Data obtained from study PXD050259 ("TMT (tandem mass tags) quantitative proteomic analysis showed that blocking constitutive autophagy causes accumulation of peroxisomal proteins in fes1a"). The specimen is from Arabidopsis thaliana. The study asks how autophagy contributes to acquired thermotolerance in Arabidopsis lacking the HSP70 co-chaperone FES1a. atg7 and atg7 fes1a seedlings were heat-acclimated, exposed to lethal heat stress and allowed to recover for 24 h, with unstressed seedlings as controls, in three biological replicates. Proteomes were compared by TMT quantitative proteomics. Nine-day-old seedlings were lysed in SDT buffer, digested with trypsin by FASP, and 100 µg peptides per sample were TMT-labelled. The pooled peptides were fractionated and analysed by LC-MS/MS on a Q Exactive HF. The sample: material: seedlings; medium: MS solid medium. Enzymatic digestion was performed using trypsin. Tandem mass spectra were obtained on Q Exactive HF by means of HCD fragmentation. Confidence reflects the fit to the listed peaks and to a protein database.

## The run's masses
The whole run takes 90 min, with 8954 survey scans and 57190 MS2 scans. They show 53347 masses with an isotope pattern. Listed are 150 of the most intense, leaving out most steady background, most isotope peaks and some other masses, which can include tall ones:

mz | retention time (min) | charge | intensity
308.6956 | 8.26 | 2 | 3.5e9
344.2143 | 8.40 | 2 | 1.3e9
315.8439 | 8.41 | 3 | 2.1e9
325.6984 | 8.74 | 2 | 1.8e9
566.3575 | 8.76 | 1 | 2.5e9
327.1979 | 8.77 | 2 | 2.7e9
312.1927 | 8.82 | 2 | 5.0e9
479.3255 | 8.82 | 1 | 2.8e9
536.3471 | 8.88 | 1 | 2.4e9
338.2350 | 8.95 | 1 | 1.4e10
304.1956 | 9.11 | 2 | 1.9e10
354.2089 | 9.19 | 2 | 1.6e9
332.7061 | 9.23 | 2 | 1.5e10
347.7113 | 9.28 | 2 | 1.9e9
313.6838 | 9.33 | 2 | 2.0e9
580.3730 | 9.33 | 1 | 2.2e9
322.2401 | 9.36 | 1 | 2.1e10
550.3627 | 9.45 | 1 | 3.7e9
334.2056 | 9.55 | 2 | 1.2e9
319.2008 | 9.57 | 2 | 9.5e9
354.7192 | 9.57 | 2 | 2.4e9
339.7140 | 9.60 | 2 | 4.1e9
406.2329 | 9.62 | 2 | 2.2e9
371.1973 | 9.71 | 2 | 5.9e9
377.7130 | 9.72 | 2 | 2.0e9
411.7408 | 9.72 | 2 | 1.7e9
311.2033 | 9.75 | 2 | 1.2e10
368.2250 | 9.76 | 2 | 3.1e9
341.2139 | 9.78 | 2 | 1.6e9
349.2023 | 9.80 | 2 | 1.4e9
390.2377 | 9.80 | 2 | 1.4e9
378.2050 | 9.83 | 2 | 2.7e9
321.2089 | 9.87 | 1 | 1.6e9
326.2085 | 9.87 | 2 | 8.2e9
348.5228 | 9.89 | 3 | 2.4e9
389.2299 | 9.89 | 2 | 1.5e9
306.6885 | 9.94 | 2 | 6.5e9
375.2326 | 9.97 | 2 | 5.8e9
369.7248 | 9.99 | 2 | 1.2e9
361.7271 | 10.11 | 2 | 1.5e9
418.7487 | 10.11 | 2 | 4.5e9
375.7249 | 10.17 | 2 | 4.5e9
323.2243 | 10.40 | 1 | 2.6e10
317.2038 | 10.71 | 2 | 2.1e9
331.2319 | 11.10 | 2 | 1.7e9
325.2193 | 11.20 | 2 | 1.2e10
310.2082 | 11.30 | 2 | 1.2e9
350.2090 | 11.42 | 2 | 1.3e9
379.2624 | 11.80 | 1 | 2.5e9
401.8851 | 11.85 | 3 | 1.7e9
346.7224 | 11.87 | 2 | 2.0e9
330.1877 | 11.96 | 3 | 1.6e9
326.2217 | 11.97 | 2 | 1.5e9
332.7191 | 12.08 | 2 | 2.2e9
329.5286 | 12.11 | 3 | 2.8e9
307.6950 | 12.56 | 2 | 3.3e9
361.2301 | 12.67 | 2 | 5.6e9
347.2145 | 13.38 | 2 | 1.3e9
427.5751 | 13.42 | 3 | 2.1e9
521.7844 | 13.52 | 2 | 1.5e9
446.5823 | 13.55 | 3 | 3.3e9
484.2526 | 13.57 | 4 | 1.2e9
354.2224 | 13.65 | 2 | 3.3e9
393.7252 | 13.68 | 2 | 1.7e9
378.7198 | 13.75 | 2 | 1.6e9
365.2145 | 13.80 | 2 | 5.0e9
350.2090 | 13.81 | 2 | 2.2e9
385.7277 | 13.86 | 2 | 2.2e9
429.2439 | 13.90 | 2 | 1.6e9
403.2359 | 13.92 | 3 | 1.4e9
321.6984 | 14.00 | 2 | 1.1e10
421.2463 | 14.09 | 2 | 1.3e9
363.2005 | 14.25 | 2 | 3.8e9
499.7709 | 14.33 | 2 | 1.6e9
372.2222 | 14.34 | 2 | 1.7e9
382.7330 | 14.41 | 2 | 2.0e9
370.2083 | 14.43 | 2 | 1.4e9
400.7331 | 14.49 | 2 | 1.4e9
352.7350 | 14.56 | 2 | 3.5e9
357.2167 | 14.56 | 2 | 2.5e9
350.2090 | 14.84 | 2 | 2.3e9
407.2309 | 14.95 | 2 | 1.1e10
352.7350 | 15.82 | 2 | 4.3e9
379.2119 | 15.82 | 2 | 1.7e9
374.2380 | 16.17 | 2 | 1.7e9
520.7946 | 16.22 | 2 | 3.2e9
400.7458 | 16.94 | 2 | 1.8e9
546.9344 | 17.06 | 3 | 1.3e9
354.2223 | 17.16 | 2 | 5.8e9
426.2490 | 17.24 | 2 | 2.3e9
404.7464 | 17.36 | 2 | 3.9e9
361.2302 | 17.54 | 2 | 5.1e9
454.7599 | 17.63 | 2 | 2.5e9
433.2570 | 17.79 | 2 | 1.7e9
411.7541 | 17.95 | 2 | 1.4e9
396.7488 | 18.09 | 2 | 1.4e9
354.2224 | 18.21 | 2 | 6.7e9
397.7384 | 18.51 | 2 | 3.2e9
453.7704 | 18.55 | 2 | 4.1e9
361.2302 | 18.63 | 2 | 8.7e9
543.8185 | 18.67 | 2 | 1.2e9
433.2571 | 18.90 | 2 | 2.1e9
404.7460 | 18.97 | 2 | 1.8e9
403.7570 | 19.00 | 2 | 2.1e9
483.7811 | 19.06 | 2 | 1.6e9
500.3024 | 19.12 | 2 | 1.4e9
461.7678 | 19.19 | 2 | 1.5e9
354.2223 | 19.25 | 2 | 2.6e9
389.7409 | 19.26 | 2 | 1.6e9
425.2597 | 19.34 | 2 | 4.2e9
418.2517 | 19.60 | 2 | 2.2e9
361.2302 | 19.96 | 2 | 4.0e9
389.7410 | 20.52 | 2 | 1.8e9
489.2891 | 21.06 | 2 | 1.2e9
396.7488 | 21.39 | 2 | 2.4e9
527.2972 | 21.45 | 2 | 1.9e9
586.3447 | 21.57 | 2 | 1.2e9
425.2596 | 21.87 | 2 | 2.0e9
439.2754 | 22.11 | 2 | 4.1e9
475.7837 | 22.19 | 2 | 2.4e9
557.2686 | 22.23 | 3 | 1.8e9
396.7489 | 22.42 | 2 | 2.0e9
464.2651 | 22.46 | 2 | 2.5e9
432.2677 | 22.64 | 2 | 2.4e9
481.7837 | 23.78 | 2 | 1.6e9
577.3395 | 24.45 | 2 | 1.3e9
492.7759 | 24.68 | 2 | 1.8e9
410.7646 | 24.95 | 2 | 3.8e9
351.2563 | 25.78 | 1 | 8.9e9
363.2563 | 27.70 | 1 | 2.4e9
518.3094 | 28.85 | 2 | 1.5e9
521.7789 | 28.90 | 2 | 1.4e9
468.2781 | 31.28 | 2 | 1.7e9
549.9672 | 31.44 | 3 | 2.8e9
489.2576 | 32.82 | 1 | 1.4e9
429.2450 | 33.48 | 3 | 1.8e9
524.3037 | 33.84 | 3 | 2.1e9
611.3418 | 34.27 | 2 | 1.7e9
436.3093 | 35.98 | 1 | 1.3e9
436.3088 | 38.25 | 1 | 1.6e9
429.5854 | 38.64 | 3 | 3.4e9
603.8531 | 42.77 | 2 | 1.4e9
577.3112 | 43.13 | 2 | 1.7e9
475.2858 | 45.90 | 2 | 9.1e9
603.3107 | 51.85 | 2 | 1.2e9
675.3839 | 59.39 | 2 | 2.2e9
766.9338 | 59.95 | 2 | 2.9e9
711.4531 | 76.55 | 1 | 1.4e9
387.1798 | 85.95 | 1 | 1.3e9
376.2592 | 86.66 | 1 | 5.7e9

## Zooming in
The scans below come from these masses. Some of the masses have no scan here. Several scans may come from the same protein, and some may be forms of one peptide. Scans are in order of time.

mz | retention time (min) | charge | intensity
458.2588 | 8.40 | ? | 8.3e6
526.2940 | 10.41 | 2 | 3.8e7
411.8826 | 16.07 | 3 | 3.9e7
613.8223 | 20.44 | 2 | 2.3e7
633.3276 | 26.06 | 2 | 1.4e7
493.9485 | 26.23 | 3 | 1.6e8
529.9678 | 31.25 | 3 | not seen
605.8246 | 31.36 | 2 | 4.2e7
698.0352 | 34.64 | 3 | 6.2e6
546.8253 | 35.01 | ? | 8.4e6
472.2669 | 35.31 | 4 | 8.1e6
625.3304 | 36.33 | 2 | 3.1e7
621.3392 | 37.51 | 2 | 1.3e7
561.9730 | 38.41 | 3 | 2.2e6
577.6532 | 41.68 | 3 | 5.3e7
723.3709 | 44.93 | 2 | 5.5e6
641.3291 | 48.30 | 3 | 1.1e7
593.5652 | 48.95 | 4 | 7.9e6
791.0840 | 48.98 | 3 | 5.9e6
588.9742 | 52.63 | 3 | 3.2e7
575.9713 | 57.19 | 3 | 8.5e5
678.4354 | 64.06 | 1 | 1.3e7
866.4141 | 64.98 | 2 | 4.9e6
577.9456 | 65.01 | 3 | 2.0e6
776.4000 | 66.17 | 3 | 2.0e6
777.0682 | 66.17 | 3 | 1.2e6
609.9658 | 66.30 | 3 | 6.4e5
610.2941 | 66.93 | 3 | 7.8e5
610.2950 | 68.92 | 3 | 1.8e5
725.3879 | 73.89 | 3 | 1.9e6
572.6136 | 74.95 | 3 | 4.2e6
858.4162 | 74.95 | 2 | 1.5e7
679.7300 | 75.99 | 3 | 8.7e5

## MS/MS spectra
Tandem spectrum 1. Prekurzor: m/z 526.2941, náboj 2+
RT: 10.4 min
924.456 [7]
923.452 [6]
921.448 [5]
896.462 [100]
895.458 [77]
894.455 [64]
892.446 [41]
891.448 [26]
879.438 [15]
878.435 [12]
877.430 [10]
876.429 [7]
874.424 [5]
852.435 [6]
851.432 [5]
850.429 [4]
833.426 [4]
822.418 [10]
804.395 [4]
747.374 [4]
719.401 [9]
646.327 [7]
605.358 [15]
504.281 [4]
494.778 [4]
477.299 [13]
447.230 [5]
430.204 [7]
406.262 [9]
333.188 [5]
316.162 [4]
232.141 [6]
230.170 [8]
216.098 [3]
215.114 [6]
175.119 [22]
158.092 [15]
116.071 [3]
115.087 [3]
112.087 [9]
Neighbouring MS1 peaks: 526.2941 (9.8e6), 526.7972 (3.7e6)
Possible sequences:
1. (tmtpro)-TAQNTGR [very strong]
Assignments: 112.087 [imm R-NH3] | 158.092 [y1-NH3] | 175.119 [y1] | 215.114 [y2-NH3] | 232.141 [y2] | 316.162 [y3-NH3] | 333.188 [y3] | 406.262 [b1] | 430.204 [y4-NH3] | 447.230 [y4] | 477.299 [b2] | 605.358 [b3] | 646.327 [y6] | 719.401 [b4]

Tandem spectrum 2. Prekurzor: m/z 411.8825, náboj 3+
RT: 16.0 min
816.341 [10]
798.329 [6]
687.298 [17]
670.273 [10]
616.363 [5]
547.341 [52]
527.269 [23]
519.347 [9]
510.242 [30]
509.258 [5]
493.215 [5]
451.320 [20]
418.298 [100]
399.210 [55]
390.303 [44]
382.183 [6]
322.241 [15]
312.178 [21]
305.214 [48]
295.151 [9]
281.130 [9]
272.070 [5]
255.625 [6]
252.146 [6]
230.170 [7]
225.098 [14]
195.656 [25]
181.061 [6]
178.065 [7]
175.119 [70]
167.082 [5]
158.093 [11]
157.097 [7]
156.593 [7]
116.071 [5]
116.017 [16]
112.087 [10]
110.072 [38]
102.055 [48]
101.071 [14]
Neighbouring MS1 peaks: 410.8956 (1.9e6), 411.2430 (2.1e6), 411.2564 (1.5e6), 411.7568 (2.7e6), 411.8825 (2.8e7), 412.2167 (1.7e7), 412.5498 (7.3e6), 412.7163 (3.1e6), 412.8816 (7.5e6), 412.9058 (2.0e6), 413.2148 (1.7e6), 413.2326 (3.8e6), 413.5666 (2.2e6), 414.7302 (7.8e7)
Possible sequences:
1. (tmtpro)-IEC(cam)QSHR [very strong]
Assignments: 101.071 [imm Q] | 102.055 [imm E] | 110.072 [imm H] | 112.087 [imm R-NH3] | 156.593 [y2++] | 158.093 [y1-NH3] | 175.119 [y1] | 225.098 [internal SH] | 255.625 [y4-NH3++] | 295.151 [y2-NH3] | 305.214 [tag ion] | 312.178 [y2] | 382.183 [y3-NH3] | 390.303 [a1] | 399.210 [y3] | 418.298 [b1] | 509.258 [y4-H2O] | 510.242 [y4-NH3] | 519.347 [a2] | 527.269 [y4] | 547.341 [b2] | 670.273 [y5-NH3] | 687.298 [y5] | 798.329 [y6-H2O] | 816.341 [y6]

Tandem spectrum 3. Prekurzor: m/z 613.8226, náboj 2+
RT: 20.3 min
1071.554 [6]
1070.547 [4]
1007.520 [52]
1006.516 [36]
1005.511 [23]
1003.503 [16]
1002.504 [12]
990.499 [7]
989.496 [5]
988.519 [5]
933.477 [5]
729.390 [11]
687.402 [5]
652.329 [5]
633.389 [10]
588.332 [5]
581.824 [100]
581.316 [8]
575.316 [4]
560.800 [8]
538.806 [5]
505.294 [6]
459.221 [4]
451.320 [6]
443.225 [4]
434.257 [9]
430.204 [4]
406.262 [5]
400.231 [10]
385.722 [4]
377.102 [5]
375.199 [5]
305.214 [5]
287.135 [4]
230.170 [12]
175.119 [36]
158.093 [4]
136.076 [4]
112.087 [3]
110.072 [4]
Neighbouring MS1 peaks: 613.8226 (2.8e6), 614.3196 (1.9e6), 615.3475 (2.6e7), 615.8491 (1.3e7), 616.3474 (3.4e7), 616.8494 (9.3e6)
Possible sequences:
1. (tmtpro)-EAM(ox)VTAER [very strong]
Assignments: 112.087 [imm R-NH3] | 158.093 [y1-NH3] | 175.119 [y1] | 287.135 [y2-NH3] | 305.214 [tag ion] | 375.199 [y3] | 406.262 [a1] | 434.257 [b1] | 459.221 [y4-NH3] | 505.294 [b2] | 575.316 [y5] | 581.824 [p-CH4SO++] | 588.332 [b3-CH4SO] | 652.329 [b3] | 687.402 [b4-CH4SO] | 729.390 [y7-CH4SO]

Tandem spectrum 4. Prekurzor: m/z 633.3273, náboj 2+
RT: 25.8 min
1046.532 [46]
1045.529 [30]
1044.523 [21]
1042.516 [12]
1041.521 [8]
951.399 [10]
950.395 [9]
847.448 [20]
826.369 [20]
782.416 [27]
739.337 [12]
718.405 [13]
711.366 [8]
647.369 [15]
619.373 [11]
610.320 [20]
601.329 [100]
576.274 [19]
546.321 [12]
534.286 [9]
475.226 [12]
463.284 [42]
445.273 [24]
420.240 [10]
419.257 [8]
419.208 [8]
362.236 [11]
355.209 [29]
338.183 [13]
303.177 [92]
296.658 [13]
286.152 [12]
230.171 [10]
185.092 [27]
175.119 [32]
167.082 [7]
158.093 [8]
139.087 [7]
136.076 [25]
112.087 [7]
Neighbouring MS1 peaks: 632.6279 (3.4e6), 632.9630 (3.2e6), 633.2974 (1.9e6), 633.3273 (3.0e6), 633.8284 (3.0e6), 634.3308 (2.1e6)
Possible sequences:
1. (tmtpro)-DNIAEPM(ox)R [very strong]
Assignments: 112.087 [imm R-NH3] | 158.093 [y1-NH3] | 175.119 [y1] | 355.209 [y3-CH4SO] | 419.208 [y3] | 420.240 [b1] | 534.286 [b2] | 601.329 [p-CH4SO++] | 619.373 [a3] | 647.369 [b3] | 718.405 [b4] | 782.416 [y7-CH4SO] | 847.448 [b5]

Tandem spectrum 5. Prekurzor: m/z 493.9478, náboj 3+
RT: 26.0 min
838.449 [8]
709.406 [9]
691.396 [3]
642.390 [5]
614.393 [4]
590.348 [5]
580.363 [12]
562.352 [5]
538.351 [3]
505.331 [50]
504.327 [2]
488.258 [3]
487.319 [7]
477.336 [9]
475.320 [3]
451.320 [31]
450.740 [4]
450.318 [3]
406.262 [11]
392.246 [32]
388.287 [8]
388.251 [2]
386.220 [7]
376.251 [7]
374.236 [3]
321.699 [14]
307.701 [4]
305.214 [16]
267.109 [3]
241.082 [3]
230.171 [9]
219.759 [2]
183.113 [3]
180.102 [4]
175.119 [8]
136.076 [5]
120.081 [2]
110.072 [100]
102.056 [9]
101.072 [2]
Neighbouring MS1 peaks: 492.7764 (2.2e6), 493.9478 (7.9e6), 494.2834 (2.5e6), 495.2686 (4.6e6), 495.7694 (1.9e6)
Possible sequences:
1. (tmtpro)-SLHEEEK(tmtpro) [very strong]
Assignments: 102.056 [imm E] | 110.072 [imm H] | 267.109 [internal HE] | 305.214 [tag ion] | 321.699 [b3++] | 386.220 [b4++] | 392.246 [b1] | 450.740 [b5++] | 451.320 [y1] | 477.336 [a2] | 487.319 [b2-H2O] | 488.258 [y5++] | 505.331 [b2] | 562.352 [y2-H2O] | 580.363 [y2] | 614.393 [a3] | 642.390 [b3] | 691.396 [y3-H2O] | 709.406 [y3] | 838.449 [y4]

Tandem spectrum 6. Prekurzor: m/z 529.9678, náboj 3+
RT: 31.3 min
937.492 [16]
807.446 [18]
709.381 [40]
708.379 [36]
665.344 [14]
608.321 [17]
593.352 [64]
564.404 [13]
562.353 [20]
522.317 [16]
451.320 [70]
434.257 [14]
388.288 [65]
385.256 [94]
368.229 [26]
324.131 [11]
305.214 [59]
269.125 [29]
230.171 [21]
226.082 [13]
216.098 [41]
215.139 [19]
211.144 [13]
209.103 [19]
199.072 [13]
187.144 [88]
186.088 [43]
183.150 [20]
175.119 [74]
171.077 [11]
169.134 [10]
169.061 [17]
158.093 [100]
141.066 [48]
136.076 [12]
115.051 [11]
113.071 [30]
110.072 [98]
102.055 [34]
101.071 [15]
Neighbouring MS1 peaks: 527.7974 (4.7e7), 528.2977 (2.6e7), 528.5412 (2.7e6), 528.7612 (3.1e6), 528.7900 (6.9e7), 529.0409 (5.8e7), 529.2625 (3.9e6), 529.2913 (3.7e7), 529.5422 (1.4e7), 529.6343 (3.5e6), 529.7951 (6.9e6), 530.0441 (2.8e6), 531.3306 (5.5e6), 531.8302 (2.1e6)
Possible sequences:
1. (tmtpro)-ESSGQETIK(tmtpro) picked at isotope +1 [moderate]
Assignments: 101.071 [imm Q] | 102.055 [imm E] | 305.214 [tag ion] | 434.257 [b1] | 451.320 [y1] | 564.404 [y2] | 608.321 [b3] | 665.344 [b4]

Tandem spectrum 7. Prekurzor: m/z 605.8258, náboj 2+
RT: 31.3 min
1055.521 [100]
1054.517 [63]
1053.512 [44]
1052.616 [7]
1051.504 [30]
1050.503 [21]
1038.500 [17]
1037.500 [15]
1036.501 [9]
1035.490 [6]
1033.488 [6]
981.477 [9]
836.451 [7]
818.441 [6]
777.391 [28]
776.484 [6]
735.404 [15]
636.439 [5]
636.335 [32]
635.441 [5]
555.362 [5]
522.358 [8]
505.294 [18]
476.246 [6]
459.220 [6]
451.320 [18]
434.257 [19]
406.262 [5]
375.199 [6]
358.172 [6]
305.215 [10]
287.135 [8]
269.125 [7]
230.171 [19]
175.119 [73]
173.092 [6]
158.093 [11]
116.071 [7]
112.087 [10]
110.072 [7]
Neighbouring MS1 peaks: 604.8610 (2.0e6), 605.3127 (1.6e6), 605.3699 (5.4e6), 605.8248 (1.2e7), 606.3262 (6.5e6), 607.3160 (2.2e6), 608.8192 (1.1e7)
Relative to scan 3, the neutral mass is about 15.99 Da lighter. Shared peaks include scan 3's b1, b2, y1 and y3. Moved by the same mass: scan 3's b3 to 636.335.
Possible sequences:
1. (tmtpro)-EAMVTAER [very strong]
Assignments: 112.087 [imm R-NH3] | 158.093 [y1-NH3] | 175.119 [y1] | 287.135 [y2-NH3] | 305.215 [tag ion] | 358.172 [y3-NH3] | 375.199 [y3] | 406.262 [a1] | 434.257 [b1] | 459.220 [y4-NH3] | 476.246 [y4] | 505.294 [b2] | 636.335 [b3] | 735.404 [b4] | 777.391 [y7] | 818.441 [b5-H2O] | 836.451 [b5]

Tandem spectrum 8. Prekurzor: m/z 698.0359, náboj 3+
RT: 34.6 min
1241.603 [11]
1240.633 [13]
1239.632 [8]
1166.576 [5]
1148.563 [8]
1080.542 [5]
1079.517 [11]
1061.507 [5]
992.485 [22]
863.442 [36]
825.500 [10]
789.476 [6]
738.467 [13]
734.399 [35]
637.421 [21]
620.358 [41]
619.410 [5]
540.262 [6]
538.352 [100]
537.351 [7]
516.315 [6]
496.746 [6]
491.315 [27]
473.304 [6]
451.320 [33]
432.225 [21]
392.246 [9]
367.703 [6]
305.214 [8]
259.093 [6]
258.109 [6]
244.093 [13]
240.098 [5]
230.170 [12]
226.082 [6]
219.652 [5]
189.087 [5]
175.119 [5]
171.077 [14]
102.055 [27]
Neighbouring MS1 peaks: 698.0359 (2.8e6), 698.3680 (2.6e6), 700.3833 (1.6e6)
Possible sequences:
1. (tmtpro)-SVENEESSTSTVSK(tmtpro) [very strong]
Assignments: 102.055 [imm E] | 171.077 [internal ST-H2O] | 189.087 [internal ST] | 226.082 [internal EN-H2O] | 244.093 [internal EN] | 259.093 [internal EE] | 305.214 [tag ion] | 392.246 [b1] | 451.320 [y1] | 473.304 [b2-H2O] | 491.315 [b2] | 538.352 [y2] | 619.410 [y3-H2O] | 620.358 [b3] | 637.421 [y3] | 734.399 [b4] | 738.467 [y4] | 825.500 [y5] | 863.442 [b5] | 992.485 [b6] | 1061.507 [b7-H2O] | 1079.517 [b7]

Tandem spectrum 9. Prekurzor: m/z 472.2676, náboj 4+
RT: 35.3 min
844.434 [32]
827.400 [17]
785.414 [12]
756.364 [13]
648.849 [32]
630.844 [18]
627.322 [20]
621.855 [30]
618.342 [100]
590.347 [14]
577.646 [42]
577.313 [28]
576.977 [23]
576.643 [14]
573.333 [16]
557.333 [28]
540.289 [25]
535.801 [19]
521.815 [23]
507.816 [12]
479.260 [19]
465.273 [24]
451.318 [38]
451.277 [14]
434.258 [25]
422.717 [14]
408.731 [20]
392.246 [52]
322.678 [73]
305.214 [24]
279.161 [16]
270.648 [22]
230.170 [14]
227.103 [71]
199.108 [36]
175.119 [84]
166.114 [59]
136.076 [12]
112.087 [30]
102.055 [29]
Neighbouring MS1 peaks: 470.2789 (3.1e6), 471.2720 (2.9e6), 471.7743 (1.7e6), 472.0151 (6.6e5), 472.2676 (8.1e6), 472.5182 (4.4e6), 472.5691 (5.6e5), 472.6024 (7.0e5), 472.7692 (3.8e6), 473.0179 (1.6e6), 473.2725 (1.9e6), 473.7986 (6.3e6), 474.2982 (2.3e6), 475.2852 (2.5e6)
Possible sequences:
1. (tmtpro)-ERPELLAESPERR [very strong]
Assignments: 102.055 [imm E] | 112.087 [imm R-NH3] | 166.114 [y2++] | 175.119 [y1] | 199.108 [internal PE-CO] | 227.103 [internal PE] | 270.648 [y4-NH3++] | 279.161 [y4++] | 305.214 [tag ion] | 322.678 [y5++] | 408.731 [b4++] | 422.717 [y7++] | 434.258 [b1] | 465.273 [b5++] | 479.260 [y8++] | 521.815 [b6++] | 535.801 [y9++] | 540.289 [y4-NH3] | 557.333 [b7++] | 573.333 [b2-NH3] | 621.855 [b8++] | 627.322 [y5-NH3] | 648.849 [y11++] | 756.364 [y6-NH3] | 827.400 [y7-NH3] | 844.434 [y7]

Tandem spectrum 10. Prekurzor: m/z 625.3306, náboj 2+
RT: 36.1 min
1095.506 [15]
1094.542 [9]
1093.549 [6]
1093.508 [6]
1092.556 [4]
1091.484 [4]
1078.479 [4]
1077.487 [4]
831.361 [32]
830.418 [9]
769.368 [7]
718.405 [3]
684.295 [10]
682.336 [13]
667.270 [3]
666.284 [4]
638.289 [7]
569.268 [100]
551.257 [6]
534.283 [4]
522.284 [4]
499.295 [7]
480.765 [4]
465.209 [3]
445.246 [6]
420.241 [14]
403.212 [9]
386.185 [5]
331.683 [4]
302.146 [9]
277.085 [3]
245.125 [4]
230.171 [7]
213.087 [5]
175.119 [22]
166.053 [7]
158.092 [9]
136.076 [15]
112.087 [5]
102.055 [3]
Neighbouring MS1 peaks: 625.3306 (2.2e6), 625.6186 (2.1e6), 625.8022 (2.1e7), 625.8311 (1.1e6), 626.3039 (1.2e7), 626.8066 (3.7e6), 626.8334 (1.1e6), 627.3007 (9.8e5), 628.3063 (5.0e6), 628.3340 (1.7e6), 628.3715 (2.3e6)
Relative to scan 4, the neutral mass is about 15.99 Da lighter. The peaks in common include scan 4's b1, b2, b4 and y1. Moved by the same mass: that scan's y3 to 403.212.
Possible sequences:
1. (tmtpro)-DNIAEPMR [very strong]
Assignments: 102.055 [imm E] | 112.087 [imm R-NH3] | 158.092 [y1-NH3] | 175.119 [y1] | 302.146 [y5++] | 386.185 [y3-NH3] | 403.212 [y3] | 420.241 [b1] | 534.283 [b2] | 718.405 [b4] | 830.418 [y7]

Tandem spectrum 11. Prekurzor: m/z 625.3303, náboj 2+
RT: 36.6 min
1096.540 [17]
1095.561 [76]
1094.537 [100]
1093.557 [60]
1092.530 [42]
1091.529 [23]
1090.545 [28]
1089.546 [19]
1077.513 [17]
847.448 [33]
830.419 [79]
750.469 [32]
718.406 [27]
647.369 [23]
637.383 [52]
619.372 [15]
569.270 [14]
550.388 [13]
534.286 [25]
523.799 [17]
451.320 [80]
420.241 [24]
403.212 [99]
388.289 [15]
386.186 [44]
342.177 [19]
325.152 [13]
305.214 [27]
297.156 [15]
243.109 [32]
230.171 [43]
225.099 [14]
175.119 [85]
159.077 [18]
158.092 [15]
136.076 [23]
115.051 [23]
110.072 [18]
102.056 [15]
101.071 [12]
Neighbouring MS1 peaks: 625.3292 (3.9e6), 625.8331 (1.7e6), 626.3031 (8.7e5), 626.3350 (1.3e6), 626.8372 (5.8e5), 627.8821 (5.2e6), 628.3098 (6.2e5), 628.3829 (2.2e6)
The same precursor as scan 10. Shared peaks include scan 10's b1, b2, b4, y1, y3 and y7.
Possible sequences:
1. (tmtpro)-DNIAEPMR [very strong]
Assignments: 102.056 [imm E] | 158.092 [y1-NH3] | 175.119 [y1] | 305.214 [tag ion] | 386.186 [y3-NH3] | 403.212 [y3] | 420.241 [b1] | 534.286 [b2] | 619.372 [a3] | 647.369 [b3] | 718.406 [b4] | 830.419 [y7] | 847.448 [b5]

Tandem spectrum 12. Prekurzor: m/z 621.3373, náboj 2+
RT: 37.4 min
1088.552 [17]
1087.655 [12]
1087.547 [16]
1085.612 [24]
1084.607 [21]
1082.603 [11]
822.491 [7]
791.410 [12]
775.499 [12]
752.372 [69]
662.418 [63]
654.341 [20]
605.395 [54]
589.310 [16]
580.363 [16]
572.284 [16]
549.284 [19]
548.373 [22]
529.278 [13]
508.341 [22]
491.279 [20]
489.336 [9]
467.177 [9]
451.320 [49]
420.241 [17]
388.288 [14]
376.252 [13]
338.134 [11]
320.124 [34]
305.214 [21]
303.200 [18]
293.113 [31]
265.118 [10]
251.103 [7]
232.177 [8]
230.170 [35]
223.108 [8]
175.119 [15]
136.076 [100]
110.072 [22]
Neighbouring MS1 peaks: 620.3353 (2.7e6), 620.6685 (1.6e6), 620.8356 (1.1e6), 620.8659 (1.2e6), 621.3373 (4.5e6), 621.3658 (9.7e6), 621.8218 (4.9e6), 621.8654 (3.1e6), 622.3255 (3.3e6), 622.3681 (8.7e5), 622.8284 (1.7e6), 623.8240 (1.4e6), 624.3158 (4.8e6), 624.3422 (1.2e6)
Possible sequences:
1. SSYELGPGK(tmtpro) [very strong]
Assignments: 136.076 [imm Y] | 305.214 [tag ion] | 320.124 [b3-H2O] | 338.134 [b3] | 451.320 [y1] | 467.177 [b4] | 508.341 [y2] | 605.395 [y3] | 662.418 [y4] | 775.499 [y5]

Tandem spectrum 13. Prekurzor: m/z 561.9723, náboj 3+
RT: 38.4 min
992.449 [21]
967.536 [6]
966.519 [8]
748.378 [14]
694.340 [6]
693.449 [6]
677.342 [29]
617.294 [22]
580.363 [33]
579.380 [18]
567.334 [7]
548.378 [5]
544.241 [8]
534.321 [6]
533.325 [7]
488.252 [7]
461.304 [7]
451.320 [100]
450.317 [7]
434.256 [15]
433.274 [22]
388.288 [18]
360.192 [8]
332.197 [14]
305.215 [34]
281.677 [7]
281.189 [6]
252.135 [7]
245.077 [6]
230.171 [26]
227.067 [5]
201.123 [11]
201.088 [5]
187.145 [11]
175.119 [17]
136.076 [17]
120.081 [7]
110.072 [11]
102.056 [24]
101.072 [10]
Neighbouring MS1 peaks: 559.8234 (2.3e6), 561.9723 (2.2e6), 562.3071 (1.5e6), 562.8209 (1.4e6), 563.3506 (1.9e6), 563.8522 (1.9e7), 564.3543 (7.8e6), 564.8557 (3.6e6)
Possible sequences:
1. (tmtpro)-QEDAEDLQK(tmtpro) [very strong]
Assignments: 101.072 [imm Q] | 102.056 [imm E] | 281.677 [y2-NH3++] | 305.215 [tag ion] | 433.274 [b1] | 451.320 [y1] | 534.321 [a2] | 579.380 [y2] | 677.342 [b3] | 748.378 [b4] | 992.449 [b6]

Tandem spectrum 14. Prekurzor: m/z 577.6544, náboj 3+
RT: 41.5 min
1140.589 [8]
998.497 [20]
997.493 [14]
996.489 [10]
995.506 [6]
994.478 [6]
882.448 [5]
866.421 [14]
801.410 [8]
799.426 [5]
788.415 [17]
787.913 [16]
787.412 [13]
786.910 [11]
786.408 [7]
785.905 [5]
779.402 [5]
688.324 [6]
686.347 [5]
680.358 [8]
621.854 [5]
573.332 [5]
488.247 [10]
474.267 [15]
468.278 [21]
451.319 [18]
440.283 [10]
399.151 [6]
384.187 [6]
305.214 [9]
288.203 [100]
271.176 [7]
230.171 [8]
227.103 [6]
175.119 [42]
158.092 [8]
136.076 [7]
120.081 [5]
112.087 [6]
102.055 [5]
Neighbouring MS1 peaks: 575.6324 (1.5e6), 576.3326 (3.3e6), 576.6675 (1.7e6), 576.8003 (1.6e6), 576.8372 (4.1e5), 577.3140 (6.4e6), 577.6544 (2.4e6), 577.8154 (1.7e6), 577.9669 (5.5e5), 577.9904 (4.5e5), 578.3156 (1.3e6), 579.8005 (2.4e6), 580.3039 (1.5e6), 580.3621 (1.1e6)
Possible sequences:
1. (tmtpro)-ERPELLAESPER picked at isotope +1 [strong]
Assignments: 102.055 [imm E] | 112.087 [imm R-NH3] | 158.092 [y1-NH3] | 175.119 [y1] | 305.214 [tag ion] | 384.187 [y3-NH3] | 488.247 [y4] | 573.332 [b2-NH3] | 621.854 [b8++] | 688.324 [y6] | 799.426 [b4-NH3] | 801.410 [y7] | 1140.589 [y10]

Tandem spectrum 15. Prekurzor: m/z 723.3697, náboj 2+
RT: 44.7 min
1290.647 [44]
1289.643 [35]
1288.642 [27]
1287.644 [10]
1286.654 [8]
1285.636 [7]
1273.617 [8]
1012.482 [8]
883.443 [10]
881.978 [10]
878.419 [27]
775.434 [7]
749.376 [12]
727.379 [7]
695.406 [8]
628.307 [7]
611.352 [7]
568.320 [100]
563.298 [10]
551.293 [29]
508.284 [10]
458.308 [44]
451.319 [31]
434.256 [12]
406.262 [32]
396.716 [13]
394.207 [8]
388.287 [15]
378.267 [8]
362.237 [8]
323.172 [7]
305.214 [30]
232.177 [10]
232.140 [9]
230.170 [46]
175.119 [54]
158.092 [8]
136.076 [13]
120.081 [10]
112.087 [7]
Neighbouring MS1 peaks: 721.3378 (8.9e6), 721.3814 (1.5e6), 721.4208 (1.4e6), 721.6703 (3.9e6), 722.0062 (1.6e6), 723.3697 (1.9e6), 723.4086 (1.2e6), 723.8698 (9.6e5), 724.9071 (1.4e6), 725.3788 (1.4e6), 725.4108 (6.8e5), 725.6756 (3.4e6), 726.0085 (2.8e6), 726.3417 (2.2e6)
Possible sequences:
1. (tmtpro)-EEWEPPQAR [very strong]
Assignments: 112.087 [imm R-NH3] | 158.092 [y1-NH3] | 175.119 [y1] | 305.214 [tag ion] | 323.172 [internal PPQ] | 394.207 [internal PPQA] | 406.262 [a1] | 434.256 [b1] | 551.293 [y5-NH3] | 563.298 [b2] | 568.320 [y5] | 749.376 [b3] | 878.419 [b4] | 883.443 [y7] | 1012.482 [y8]

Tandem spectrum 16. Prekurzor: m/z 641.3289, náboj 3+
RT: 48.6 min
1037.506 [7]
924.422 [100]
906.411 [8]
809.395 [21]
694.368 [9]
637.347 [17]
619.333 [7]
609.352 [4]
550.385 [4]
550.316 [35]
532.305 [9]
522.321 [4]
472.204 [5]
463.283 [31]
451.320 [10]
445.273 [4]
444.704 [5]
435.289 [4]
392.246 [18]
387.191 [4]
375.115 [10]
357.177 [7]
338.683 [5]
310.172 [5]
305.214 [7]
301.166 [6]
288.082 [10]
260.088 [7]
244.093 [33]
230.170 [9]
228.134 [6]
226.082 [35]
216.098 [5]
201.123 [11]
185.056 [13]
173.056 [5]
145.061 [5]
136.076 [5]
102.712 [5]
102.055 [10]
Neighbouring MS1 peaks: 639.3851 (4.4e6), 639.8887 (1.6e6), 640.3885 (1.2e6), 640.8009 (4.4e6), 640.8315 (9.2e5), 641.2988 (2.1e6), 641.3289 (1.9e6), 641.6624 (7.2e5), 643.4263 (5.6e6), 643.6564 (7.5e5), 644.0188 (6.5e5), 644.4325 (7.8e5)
Possible sequences: no peptide assigned

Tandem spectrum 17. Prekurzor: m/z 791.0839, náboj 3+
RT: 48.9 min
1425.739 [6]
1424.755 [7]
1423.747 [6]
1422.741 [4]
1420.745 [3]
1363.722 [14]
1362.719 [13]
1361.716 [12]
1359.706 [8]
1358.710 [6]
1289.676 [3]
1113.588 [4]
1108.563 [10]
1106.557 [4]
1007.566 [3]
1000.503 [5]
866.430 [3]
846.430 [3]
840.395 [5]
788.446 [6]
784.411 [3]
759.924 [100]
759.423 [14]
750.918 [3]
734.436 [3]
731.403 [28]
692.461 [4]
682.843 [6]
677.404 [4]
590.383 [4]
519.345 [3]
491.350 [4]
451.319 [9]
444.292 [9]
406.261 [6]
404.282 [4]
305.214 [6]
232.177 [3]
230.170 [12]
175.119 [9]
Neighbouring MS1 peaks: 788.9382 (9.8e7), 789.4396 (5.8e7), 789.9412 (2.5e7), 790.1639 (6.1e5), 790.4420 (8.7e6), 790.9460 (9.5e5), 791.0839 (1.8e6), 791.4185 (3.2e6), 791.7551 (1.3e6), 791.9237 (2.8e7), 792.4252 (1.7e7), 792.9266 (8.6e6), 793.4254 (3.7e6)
Possible sequences:
1. (tmtpro)-ATEVMRQEDAEDLQK(tmtpro) [weak]
Assignments: 305.214 [tag ion] | 451.319 [y1] | 682.843 [b9++] | 692.461 [y3] | 840.395 [b12++] | 1007.566 [y6]

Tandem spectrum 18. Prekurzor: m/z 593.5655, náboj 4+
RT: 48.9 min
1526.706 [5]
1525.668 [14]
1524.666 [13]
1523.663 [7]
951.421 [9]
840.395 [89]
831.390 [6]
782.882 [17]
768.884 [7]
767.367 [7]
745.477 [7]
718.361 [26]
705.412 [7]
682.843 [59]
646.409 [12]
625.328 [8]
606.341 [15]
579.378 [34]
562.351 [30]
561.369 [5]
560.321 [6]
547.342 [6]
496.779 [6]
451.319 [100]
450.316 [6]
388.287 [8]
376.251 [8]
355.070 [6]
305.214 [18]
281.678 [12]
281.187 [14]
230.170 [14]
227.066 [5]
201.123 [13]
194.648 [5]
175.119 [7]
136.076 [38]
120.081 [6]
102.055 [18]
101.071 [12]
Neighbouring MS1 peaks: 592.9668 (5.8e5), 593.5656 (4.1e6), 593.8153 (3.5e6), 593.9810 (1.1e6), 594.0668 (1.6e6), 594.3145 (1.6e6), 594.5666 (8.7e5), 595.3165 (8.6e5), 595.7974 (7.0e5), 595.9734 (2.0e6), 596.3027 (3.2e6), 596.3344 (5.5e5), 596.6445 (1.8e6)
Possible sequences:
1. (tmtpro)-ATEVMRQEDAEDLQK(tmtpro) [very strong]
Assignments: 101.071 [imm Q] | 102.055 [imm E] | 281.678 [y2-NH3++] | 305.214 [tag ion] | 376.251 [b1] | 451.319 [y1] | 496.779 [b6++] | 561.369 [y2-H2O] | 562.351 [y2-NH3] | 579.378 [y2] | 606.341 [b3] | 625.328 [b8++] | 682.843 [b9++] | 705.412 [b4] | 718.361 [b10++] | 782.882 [b11++] | 831.390 [b12-H2O++] | 840.395 [b12++]

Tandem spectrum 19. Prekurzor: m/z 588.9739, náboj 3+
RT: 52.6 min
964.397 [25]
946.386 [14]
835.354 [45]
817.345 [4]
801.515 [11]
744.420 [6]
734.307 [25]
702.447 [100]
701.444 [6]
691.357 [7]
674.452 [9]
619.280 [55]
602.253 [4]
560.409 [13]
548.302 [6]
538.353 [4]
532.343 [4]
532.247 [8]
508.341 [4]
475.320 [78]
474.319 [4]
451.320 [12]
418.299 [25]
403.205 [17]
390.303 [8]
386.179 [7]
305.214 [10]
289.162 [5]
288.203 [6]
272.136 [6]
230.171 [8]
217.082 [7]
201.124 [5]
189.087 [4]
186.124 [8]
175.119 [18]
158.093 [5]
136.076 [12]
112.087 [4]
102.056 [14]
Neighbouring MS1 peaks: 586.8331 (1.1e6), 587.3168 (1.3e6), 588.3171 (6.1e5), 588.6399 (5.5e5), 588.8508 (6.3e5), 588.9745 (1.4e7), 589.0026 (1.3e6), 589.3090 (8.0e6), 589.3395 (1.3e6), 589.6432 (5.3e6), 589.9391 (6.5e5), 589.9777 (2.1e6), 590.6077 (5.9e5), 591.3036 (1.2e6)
Possible sequences:
1. (tmtpro)-LGLNVETDSENNR [very strong]
Assignments: 102.056 [imm E] | 112.087 [imm R-NH3] | 158.093 [y1-NH3] | 175.119 [y1] | 189.087 [internal TD-CO] | 217.082 [internal TD] | 272.136 [y2-NH3] | 289.162 [y2] | 305.214 [tag ion] | 386.179 [y3-NH3] | 390.303 [a1] | 403.205 [y3] | 418.299 [b1] | 475.320 [b2] | 532.247 [y4] | 560.409 [a3] | 602.253 [y5-NH3] | 619.280 [y5] | 674.452 [a4] | 702.447 [b4] | 734.307 [y6] | 801.515 [b5] | 817.345 [y7-H2O] | 835.354 [y7] | 946.386 [y8-H2O] | 964.397 [y8]

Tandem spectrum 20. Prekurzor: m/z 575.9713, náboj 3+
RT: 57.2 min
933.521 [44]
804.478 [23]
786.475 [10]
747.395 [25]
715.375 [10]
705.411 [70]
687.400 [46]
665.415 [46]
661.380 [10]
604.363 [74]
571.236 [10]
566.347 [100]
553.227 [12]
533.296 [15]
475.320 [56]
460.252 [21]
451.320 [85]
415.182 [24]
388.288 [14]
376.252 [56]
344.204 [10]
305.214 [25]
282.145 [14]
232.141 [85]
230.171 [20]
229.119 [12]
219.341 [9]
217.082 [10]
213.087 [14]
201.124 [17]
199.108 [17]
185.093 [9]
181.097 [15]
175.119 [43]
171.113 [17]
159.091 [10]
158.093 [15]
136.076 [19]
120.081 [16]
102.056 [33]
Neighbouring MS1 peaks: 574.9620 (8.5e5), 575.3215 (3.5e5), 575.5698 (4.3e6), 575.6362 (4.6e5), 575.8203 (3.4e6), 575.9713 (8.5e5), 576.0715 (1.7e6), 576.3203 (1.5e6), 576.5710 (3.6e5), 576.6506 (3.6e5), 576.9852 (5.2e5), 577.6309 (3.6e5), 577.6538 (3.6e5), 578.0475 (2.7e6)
Possible sequences:
1. (tmtpro)-NNVDVVIM(ox)DTAGR picked at isotope +2 [very weak]
Assignments: 158.093 [y1-NH3] | 175.119 [y1] | 232.141 [y2] | 305.214 [tag ion] | 533.296 [b2] | 604.363 [a3] | 715.375 [y7-CH4SO] | 747.395 [b4]

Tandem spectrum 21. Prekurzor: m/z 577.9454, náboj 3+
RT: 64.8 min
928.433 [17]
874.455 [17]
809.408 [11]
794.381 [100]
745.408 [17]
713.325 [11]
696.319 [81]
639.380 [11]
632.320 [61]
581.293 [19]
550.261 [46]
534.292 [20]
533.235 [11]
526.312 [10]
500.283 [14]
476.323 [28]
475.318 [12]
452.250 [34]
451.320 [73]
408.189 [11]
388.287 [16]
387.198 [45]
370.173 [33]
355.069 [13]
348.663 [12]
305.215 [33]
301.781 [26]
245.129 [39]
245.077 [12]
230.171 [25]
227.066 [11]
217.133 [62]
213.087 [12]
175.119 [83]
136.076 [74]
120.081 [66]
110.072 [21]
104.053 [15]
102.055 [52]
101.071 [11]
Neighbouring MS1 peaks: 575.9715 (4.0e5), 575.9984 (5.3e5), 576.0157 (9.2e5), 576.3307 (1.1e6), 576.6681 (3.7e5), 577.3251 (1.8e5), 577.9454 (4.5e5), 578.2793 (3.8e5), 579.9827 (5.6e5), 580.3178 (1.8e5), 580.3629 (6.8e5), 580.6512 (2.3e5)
Possible sequences:
1. (tmtpro)-M(ox)EDLEPFYPDR [very strong]
Assignments: 102.055 [imm E] | 104.053 [imm M] | 120.081 [imm F] | 136.076 [imm Y] | 175.119 [y1] | 213.087 [internal PD] | 217.133 [internal PF-CO] | 227.066 [internal ED-H2O] | 245.077 [internal ED] | 245.129 [internal PF] | 305.215 [tag ion] | 370.173 [y3-NH3] | 387.198 [y3] | 408.189 [internal PFY] | 452.250 [b1] | 533.235 [y4-NH3] | 550.261 [y4] | 581.293 [b2] | 632.320 [b3-CH4SO] | 696.319 [b3] | 745.408 [b4-CH4SO] | 794.381 [y6] | 809.408 [b4]

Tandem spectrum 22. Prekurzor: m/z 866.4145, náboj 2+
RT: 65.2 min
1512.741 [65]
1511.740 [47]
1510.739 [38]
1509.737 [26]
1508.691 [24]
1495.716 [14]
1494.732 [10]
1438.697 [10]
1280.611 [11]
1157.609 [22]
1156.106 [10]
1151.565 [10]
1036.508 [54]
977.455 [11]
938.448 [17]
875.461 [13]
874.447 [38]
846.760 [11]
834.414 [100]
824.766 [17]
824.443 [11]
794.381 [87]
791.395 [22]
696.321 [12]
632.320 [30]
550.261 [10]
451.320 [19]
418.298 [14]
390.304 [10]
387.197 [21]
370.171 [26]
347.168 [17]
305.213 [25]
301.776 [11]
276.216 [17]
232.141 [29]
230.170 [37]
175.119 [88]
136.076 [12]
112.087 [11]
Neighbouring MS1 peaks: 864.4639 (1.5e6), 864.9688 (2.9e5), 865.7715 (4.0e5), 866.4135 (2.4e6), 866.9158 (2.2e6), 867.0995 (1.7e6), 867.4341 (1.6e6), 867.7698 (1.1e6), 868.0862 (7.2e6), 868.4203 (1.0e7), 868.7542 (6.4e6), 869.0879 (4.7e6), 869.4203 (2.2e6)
The same neutral mass as scan 21, in a different charge state and at about the same time. The peaks in common include scan 21's b3, y1, y3, y4 and y6.
Possible sequences:
1. (tmtpro)-M(ox)EDLEPFYPDR [very strong]
Assignments: 112.087 [imm R-NH3] | 136.076 [imm Y] | 175.119 [y1] | 305.213 [tag ion] | 370.171 [y3-NH3] | 387.197 [y3] | 550.261 [y4] | 632.320 [b3-CH4SO] | 696.321 [b3] | 791.395 [b4-H2O] | 794.381 [y6] | 834.414 [p-CH4SO++] | 874.447 [b5-CH4SO] | 938.448 [b5] | 1036.508 [y8]

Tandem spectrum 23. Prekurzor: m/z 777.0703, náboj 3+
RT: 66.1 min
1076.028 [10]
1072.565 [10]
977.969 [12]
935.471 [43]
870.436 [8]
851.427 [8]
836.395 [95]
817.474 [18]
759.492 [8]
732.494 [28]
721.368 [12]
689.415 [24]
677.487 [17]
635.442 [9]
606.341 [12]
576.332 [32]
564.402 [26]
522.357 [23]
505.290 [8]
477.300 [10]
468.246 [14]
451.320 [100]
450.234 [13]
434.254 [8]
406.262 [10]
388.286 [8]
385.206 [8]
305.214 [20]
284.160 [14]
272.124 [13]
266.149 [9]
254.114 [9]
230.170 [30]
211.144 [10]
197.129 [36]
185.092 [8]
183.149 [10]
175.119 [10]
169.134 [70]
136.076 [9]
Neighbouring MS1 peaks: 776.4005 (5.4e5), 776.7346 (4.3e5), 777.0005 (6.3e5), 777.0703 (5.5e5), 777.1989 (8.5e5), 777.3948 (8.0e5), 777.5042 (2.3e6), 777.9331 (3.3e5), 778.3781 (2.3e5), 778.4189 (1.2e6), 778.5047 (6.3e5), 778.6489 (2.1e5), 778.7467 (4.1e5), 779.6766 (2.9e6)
Possible sequences:
1. (tmtpro)-EAALQC(cam)C(cam)DEVDPLAK(tmtpro) picked at isotope +2 [very strong]
Assignments: 305.214 [tag ion] | 406.262 [a1] | 434.254 [b1] | 451.320 [y1] | 477.300 [a2] | 505.290 [b2] | 522.357 [y2] | 576.332 [b3] | 635.442 [y3] | 689.415 [b4] | 732.494 [y4] | 817.474 [b5]

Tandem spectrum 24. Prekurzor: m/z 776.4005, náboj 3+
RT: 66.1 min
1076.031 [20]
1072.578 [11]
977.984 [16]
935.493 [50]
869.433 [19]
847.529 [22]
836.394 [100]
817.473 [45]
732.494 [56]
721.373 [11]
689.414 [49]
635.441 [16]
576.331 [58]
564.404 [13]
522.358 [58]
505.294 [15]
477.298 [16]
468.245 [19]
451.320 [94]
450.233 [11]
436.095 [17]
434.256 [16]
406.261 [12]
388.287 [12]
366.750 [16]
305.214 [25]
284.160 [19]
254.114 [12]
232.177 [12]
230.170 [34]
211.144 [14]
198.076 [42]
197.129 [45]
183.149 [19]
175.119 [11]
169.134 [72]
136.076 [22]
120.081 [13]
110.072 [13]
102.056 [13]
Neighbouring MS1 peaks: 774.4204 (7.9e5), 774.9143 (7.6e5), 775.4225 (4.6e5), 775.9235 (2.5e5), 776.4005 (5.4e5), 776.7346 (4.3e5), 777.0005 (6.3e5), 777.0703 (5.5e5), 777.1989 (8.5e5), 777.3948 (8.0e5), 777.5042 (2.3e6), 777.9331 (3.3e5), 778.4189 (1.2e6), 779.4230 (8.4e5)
Possible sequences:
1. (tmtpro)-EAALQC(cam)C(cam)DEVDPLAK(tmtpro) [very strong]
Assignments: 102.056 [imm E] | 183.149 [internal PL-CO] | 211.144 [internal PL] | 305.214 [tag ion] | 366.750 [y4++] | 406.261 [a1] | 434.256 [b1] | 436.095 [internal C(cam)C(cam)D] | 451.320 [y1] | 477.298 [a2] | 505.294 [b2] | 522.358 [y2] | 576.331 [b3] | 635.441 [y3] | 689.414 [b4] | 732.494 [y4] | 817.473 [b5]

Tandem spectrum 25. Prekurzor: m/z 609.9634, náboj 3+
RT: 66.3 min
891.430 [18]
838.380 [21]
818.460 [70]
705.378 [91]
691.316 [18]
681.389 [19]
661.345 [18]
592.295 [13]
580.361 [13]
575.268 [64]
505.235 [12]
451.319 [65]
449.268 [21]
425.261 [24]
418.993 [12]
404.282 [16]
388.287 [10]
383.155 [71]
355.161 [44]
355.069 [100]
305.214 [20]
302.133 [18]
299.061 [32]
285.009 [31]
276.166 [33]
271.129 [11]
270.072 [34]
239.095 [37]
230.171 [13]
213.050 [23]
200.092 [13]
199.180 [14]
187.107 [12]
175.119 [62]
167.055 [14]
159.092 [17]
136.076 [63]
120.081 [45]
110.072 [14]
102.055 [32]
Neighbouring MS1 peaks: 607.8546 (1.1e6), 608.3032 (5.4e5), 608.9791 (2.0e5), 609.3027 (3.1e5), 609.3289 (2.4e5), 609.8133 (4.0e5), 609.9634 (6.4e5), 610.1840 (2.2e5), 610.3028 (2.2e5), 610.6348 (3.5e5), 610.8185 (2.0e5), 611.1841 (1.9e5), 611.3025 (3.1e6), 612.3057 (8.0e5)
Possible sequences:
1. (tmtpro)-SGPDTEVFWNDTR [very strong]
Assignments: 102.055 [imm E] | 120.081 [imm F] | 159.092 [imm W] | 175.119 [y1] | 276.166 [y2] | 305.214 [tag ion] | 449.268 [b2] | 505.235 [y4] | 575.268 [y9-H2O++] | 661.345 [b4] | 691.316 [y5] | 838.380 [y6] | 891.430 [b6]

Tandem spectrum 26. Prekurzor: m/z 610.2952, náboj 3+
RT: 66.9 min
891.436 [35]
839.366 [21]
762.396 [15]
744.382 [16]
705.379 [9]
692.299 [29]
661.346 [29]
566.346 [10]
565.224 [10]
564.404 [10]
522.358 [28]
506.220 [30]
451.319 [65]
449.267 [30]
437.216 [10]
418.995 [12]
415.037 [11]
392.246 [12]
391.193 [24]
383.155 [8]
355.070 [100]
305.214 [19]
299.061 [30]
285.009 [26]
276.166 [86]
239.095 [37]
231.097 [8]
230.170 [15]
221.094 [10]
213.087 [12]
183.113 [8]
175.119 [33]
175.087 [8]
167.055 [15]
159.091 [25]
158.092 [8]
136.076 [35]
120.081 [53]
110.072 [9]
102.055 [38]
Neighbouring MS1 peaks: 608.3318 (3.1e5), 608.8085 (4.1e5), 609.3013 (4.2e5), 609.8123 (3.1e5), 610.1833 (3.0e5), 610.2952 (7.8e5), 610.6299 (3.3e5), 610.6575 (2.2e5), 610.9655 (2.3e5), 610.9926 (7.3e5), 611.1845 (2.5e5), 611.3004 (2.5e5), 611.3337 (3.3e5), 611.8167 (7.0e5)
Relative to scan 25, this peptide measures about 1.00 Da heavier. Recurring here: scan 25's b2, b4, b6, y1 and y2. Moved by the same mass: scan 25's y4 to 506.220, y5 to 692.299, y6 to 839.366.
Possible sequences:
1. (tmtpro)-SGPDTEVFWN(deam)DTR [very strong]
Assignments: 102.055 [imm E] | 120.081 [imm F] | 158.092 [y1-NH3] | 159.091 [imm W] | 175.119 [y1] | 213.087 [internal PD] | 231.097 [internal TE] | 276.166 [y2] | 305.214 [tag ion] | 391.193 [y3] | 392.246 [b1] | 449.267 [b2] | 506.220 [y4] | 661.346 [b4] | 692.299 [y5] | 744.382 [b5-H2O] | 762.396 [b5] | 839.366 [y6] | 891.436 [b6]

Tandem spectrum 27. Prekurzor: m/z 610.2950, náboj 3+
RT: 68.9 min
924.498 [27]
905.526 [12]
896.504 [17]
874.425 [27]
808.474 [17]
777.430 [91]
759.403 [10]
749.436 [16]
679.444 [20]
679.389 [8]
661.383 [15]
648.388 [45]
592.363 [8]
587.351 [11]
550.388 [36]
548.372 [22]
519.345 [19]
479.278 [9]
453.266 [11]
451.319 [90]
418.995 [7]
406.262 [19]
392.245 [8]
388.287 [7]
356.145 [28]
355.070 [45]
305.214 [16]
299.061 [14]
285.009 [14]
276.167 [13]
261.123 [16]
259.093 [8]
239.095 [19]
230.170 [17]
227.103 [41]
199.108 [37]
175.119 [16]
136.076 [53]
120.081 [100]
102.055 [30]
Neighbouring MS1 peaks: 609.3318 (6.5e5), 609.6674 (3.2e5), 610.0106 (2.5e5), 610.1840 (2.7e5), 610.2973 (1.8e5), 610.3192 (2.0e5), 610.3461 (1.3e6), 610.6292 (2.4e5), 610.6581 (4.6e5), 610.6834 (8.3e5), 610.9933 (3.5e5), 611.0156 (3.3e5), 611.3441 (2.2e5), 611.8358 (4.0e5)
Possible sequences: not identified

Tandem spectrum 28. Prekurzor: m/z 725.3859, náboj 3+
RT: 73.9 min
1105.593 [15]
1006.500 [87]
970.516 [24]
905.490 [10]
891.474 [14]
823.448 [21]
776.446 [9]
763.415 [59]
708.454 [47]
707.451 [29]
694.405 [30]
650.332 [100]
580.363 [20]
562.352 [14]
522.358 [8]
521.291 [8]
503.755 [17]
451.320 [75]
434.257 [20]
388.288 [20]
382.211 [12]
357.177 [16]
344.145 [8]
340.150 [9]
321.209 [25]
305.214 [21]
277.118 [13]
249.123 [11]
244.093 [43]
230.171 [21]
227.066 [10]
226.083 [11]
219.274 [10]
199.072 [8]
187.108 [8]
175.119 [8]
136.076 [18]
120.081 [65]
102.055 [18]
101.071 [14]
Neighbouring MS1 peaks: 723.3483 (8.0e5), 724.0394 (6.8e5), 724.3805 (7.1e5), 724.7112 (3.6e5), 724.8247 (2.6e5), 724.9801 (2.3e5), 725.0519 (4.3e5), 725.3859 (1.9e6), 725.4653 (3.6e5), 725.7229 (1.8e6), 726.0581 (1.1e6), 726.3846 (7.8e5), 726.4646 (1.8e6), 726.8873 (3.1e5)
Possible sequences:
1. (tmtpro)-ESELQDVVFENEK(tmtpro) [very strong]
Assignments: 101.071 [imm Q] | 102.055 [imm E] | 120.081 [imm F] | 244.093 [internal QD] | 249.123 [internal FE-CO] | 277.118 [internal FE] | 305.214 [tag ion] | 357.177 [internal LQD] | 434.257 [b1] | 451.320 [y1] | 521.291 [b2] | 562.352 [y2-H2O] | 580.363 [y2] | 650.332 [b3] | 694.405 [y3] | 763.415 [b4] | 823.448 [y4] | 891.474 [b5] | 970.516 [y5] | 1006.500 [b6]

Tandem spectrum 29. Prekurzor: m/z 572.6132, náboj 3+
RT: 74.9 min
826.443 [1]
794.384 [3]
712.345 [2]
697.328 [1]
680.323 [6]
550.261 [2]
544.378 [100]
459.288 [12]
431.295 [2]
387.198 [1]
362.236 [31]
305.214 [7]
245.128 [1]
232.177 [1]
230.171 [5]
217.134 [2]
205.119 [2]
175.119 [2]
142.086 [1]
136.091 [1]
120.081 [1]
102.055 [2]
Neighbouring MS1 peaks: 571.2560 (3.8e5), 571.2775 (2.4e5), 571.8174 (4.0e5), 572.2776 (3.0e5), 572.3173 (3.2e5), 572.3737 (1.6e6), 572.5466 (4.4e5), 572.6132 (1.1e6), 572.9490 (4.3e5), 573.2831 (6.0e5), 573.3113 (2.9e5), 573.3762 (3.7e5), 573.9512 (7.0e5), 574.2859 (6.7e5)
Relative to scan 21, the neutral mass is about 16.00 Da lighter. Recurring here: that scan's y1, y3, y4 and y6. Moved by the same mass: scan 21's b3 to 680.323.
Possible sequences:
1. (tmtpro)-MEDLEPFYPDR [strong]
Assignments: 102.055 [imm E] | 120.081 [imm F] | 175.119 [y1] | 305.214 [tag ion] | 387.198 [y3] | 550.261 [y4] | 680.323 [b3] | 697.328 [y5] | 794.384 [y6]

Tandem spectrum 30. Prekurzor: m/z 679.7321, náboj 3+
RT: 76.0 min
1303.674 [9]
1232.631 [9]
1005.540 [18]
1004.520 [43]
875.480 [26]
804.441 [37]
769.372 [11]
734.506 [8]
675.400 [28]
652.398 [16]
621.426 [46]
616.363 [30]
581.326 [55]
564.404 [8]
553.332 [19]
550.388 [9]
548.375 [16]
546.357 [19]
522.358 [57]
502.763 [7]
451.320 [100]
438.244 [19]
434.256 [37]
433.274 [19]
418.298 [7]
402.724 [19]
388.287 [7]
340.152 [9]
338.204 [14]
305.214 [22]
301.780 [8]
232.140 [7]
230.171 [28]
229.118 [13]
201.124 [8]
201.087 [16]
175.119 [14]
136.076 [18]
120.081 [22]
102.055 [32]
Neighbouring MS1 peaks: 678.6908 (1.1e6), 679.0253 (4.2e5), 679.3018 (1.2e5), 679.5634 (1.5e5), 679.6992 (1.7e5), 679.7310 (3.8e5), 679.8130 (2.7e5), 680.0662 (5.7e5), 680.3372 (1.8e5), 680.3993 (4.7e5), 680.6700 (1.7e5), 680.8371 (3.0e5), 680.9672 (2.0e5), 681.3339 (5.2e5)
Possible sequences:
1. (tmtpro)-QLEEAEIDAIVAK(tmtpro) [very strong]
Assignments: 102.055 [imm E] | 201.087 [internal EA] | 201.124 [internal ID-CO] | 229.118 [internal ID] | 305.214 [tag ion] | 433.274 [b1] | 451.320 [y1] | 522.358 [y2] | 546.357 [b2] | 621.426 [y3] | 675.400 [b3] | 734.506 [y4] | 804.441 [b4] | 875.480 [b5] | 1004.520 [b6] | 1232.631 [b8] | 1303.674 [b9]

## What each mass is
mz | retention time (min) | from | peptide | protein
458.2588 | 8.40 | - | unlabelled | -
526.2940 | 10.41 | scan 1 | (tmtpro)-TAQNTGR | TIF3B1
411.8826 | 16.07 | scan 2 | (tmtpro)-IEC(cam)QSHR | PAD2 (or a close relative)
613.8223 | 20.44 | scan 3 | (tmtpro)-EAM(ox)VTAER | CCT6A (or a close relative)
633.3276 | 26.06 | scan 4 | (tmtpro)-DNIAEPM(ox)R | FFC
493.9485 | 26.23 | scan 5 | (tmtpro)-SLHEEEK(tmtpro) | TIF3B1
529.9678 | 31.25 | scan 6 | (tmtpro)-ESSGQETIK(tmtpro) picked at isotope +1 (uncertain) | PAD2, if the peptide is right
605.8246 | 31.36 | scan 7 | (tmtpro)-EAMVTAER | CCT6A (or a close relative)
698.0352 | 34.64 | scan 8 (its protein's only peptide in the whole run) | (tmtpro)-SVENEESSTSTVSK(tmtpro) | F16M19.3 (rests on one peptide)
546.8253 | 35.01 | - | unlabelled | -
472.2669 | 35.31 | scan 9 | (tmtpro)-ERPELLAESPERR | FFC
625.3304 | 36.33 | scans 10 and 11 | (tmtpro)-DNIAEPMR | FFC
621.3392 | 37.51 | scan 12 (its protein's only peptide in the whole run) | SSYELGPGK(tmtpro) | EMBRYO DEFECTIVE 3147 (Q8RU07) (rests on one peptide)
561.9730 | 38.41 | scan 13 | (tmtpro)-QEDAEDLQK(tmtpro) | FFC
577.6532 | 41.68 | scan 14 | (tmtpro)-ERPELLAESPER picked at isotope +1 | FFC
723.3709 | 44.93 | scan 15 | (tmtpro)-EEWEPPQAR | TIF3B1
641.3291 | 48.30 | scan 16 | unlabelled | -
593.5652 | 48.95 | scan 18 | (tmtpro)-ATEVMRQEDAEDLQK(tmtpro) | FFC
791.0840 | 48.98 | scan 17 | (tmtpro)-ATEVMRQEDAEDLQK(tmtpro) (uncertain) | FFC, if the peptide is right
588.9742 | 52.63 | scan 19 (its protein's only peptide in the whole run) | (tmtpro)-LGLNVETDSENNR | At2g45300 (rests on one peptide)
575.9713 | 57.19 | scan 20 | (tmtpro)-NNVDVVIM(ox)DTAGR picked at isotope +2 (only a guess) | FFC, if the peptide is right
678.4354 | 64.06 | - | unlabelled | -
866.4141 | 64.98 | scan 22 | (tmtpro)-M(ox)EDLEPFYPDR | FFC
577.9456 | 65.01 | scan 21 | (tmtpro)-M(ox)EDLEPFYPDR | FFC
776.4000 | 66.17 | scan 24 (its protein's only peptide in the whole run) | (tmtpro)-EAALQC(cam)C(cam)DEVDPLAK(tmtpro) | EMB3004 (rests on one peptide)
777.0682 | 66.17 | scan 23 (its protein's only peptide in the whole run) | (tmtpro)-EAALQC(cam)C(cam)DEVDPLAK(tmtpro) picked at isotope +2 | EMB3004 (rests on one peptide)
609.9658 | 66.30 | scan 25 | (tmtpro)-SGPDTEVFWNDTR | TIF3B1
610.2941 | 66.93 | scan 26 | (tmtpro)-SGPDTEVFWN(deam)DTR | TIF3B1
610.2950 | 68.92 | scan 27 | unlabelled | -
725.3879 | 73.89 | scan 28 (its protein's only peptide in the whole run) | (tmtpro)-ESELQDVVFENEK(tmtpro) | At4g27595 (rests on one peptide)
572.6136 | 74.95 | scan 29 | (tmtpro)-MEDLEPFYPDR | FFC
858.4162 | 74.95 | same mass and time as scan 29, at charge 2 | (tmtpro)-MEDLEPFYPDR | FFC
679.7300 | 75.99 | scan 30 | (tmtpro)-QLEEAEIDAIVAK(tmtpro) | PAD2

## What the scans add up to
- Scans 1, 5, 15, 25 and 26: 4 peptides of Eukaryotic translation initiation factor 3 subunit B (TIF3B1, Q9C5Z1). These scans cover residues 152-160, 185-197, 494-500 and 666-672 of its 712 residues.
- Scans 2 and 30: 2 peptides of Proteasome subunit alpha type-7-B (PAD2, O24616). These scans cover residues 90-96 and 219-231 of its 250 residues. 1 of the peptides could also come from a close relative. Scan 6 may belong here too.
- Scans 4, 9, 10, 11, 13, 14, 18, 21, 22 and 29: 6 peptides of Signal recognition particle subunit SRP54, chloroplastic (FFC, P37107). These scans cover residues 101-108, 354-364, 382-396 and 462-474 of its 564 residues. Scans 17 and 20 may belong here too.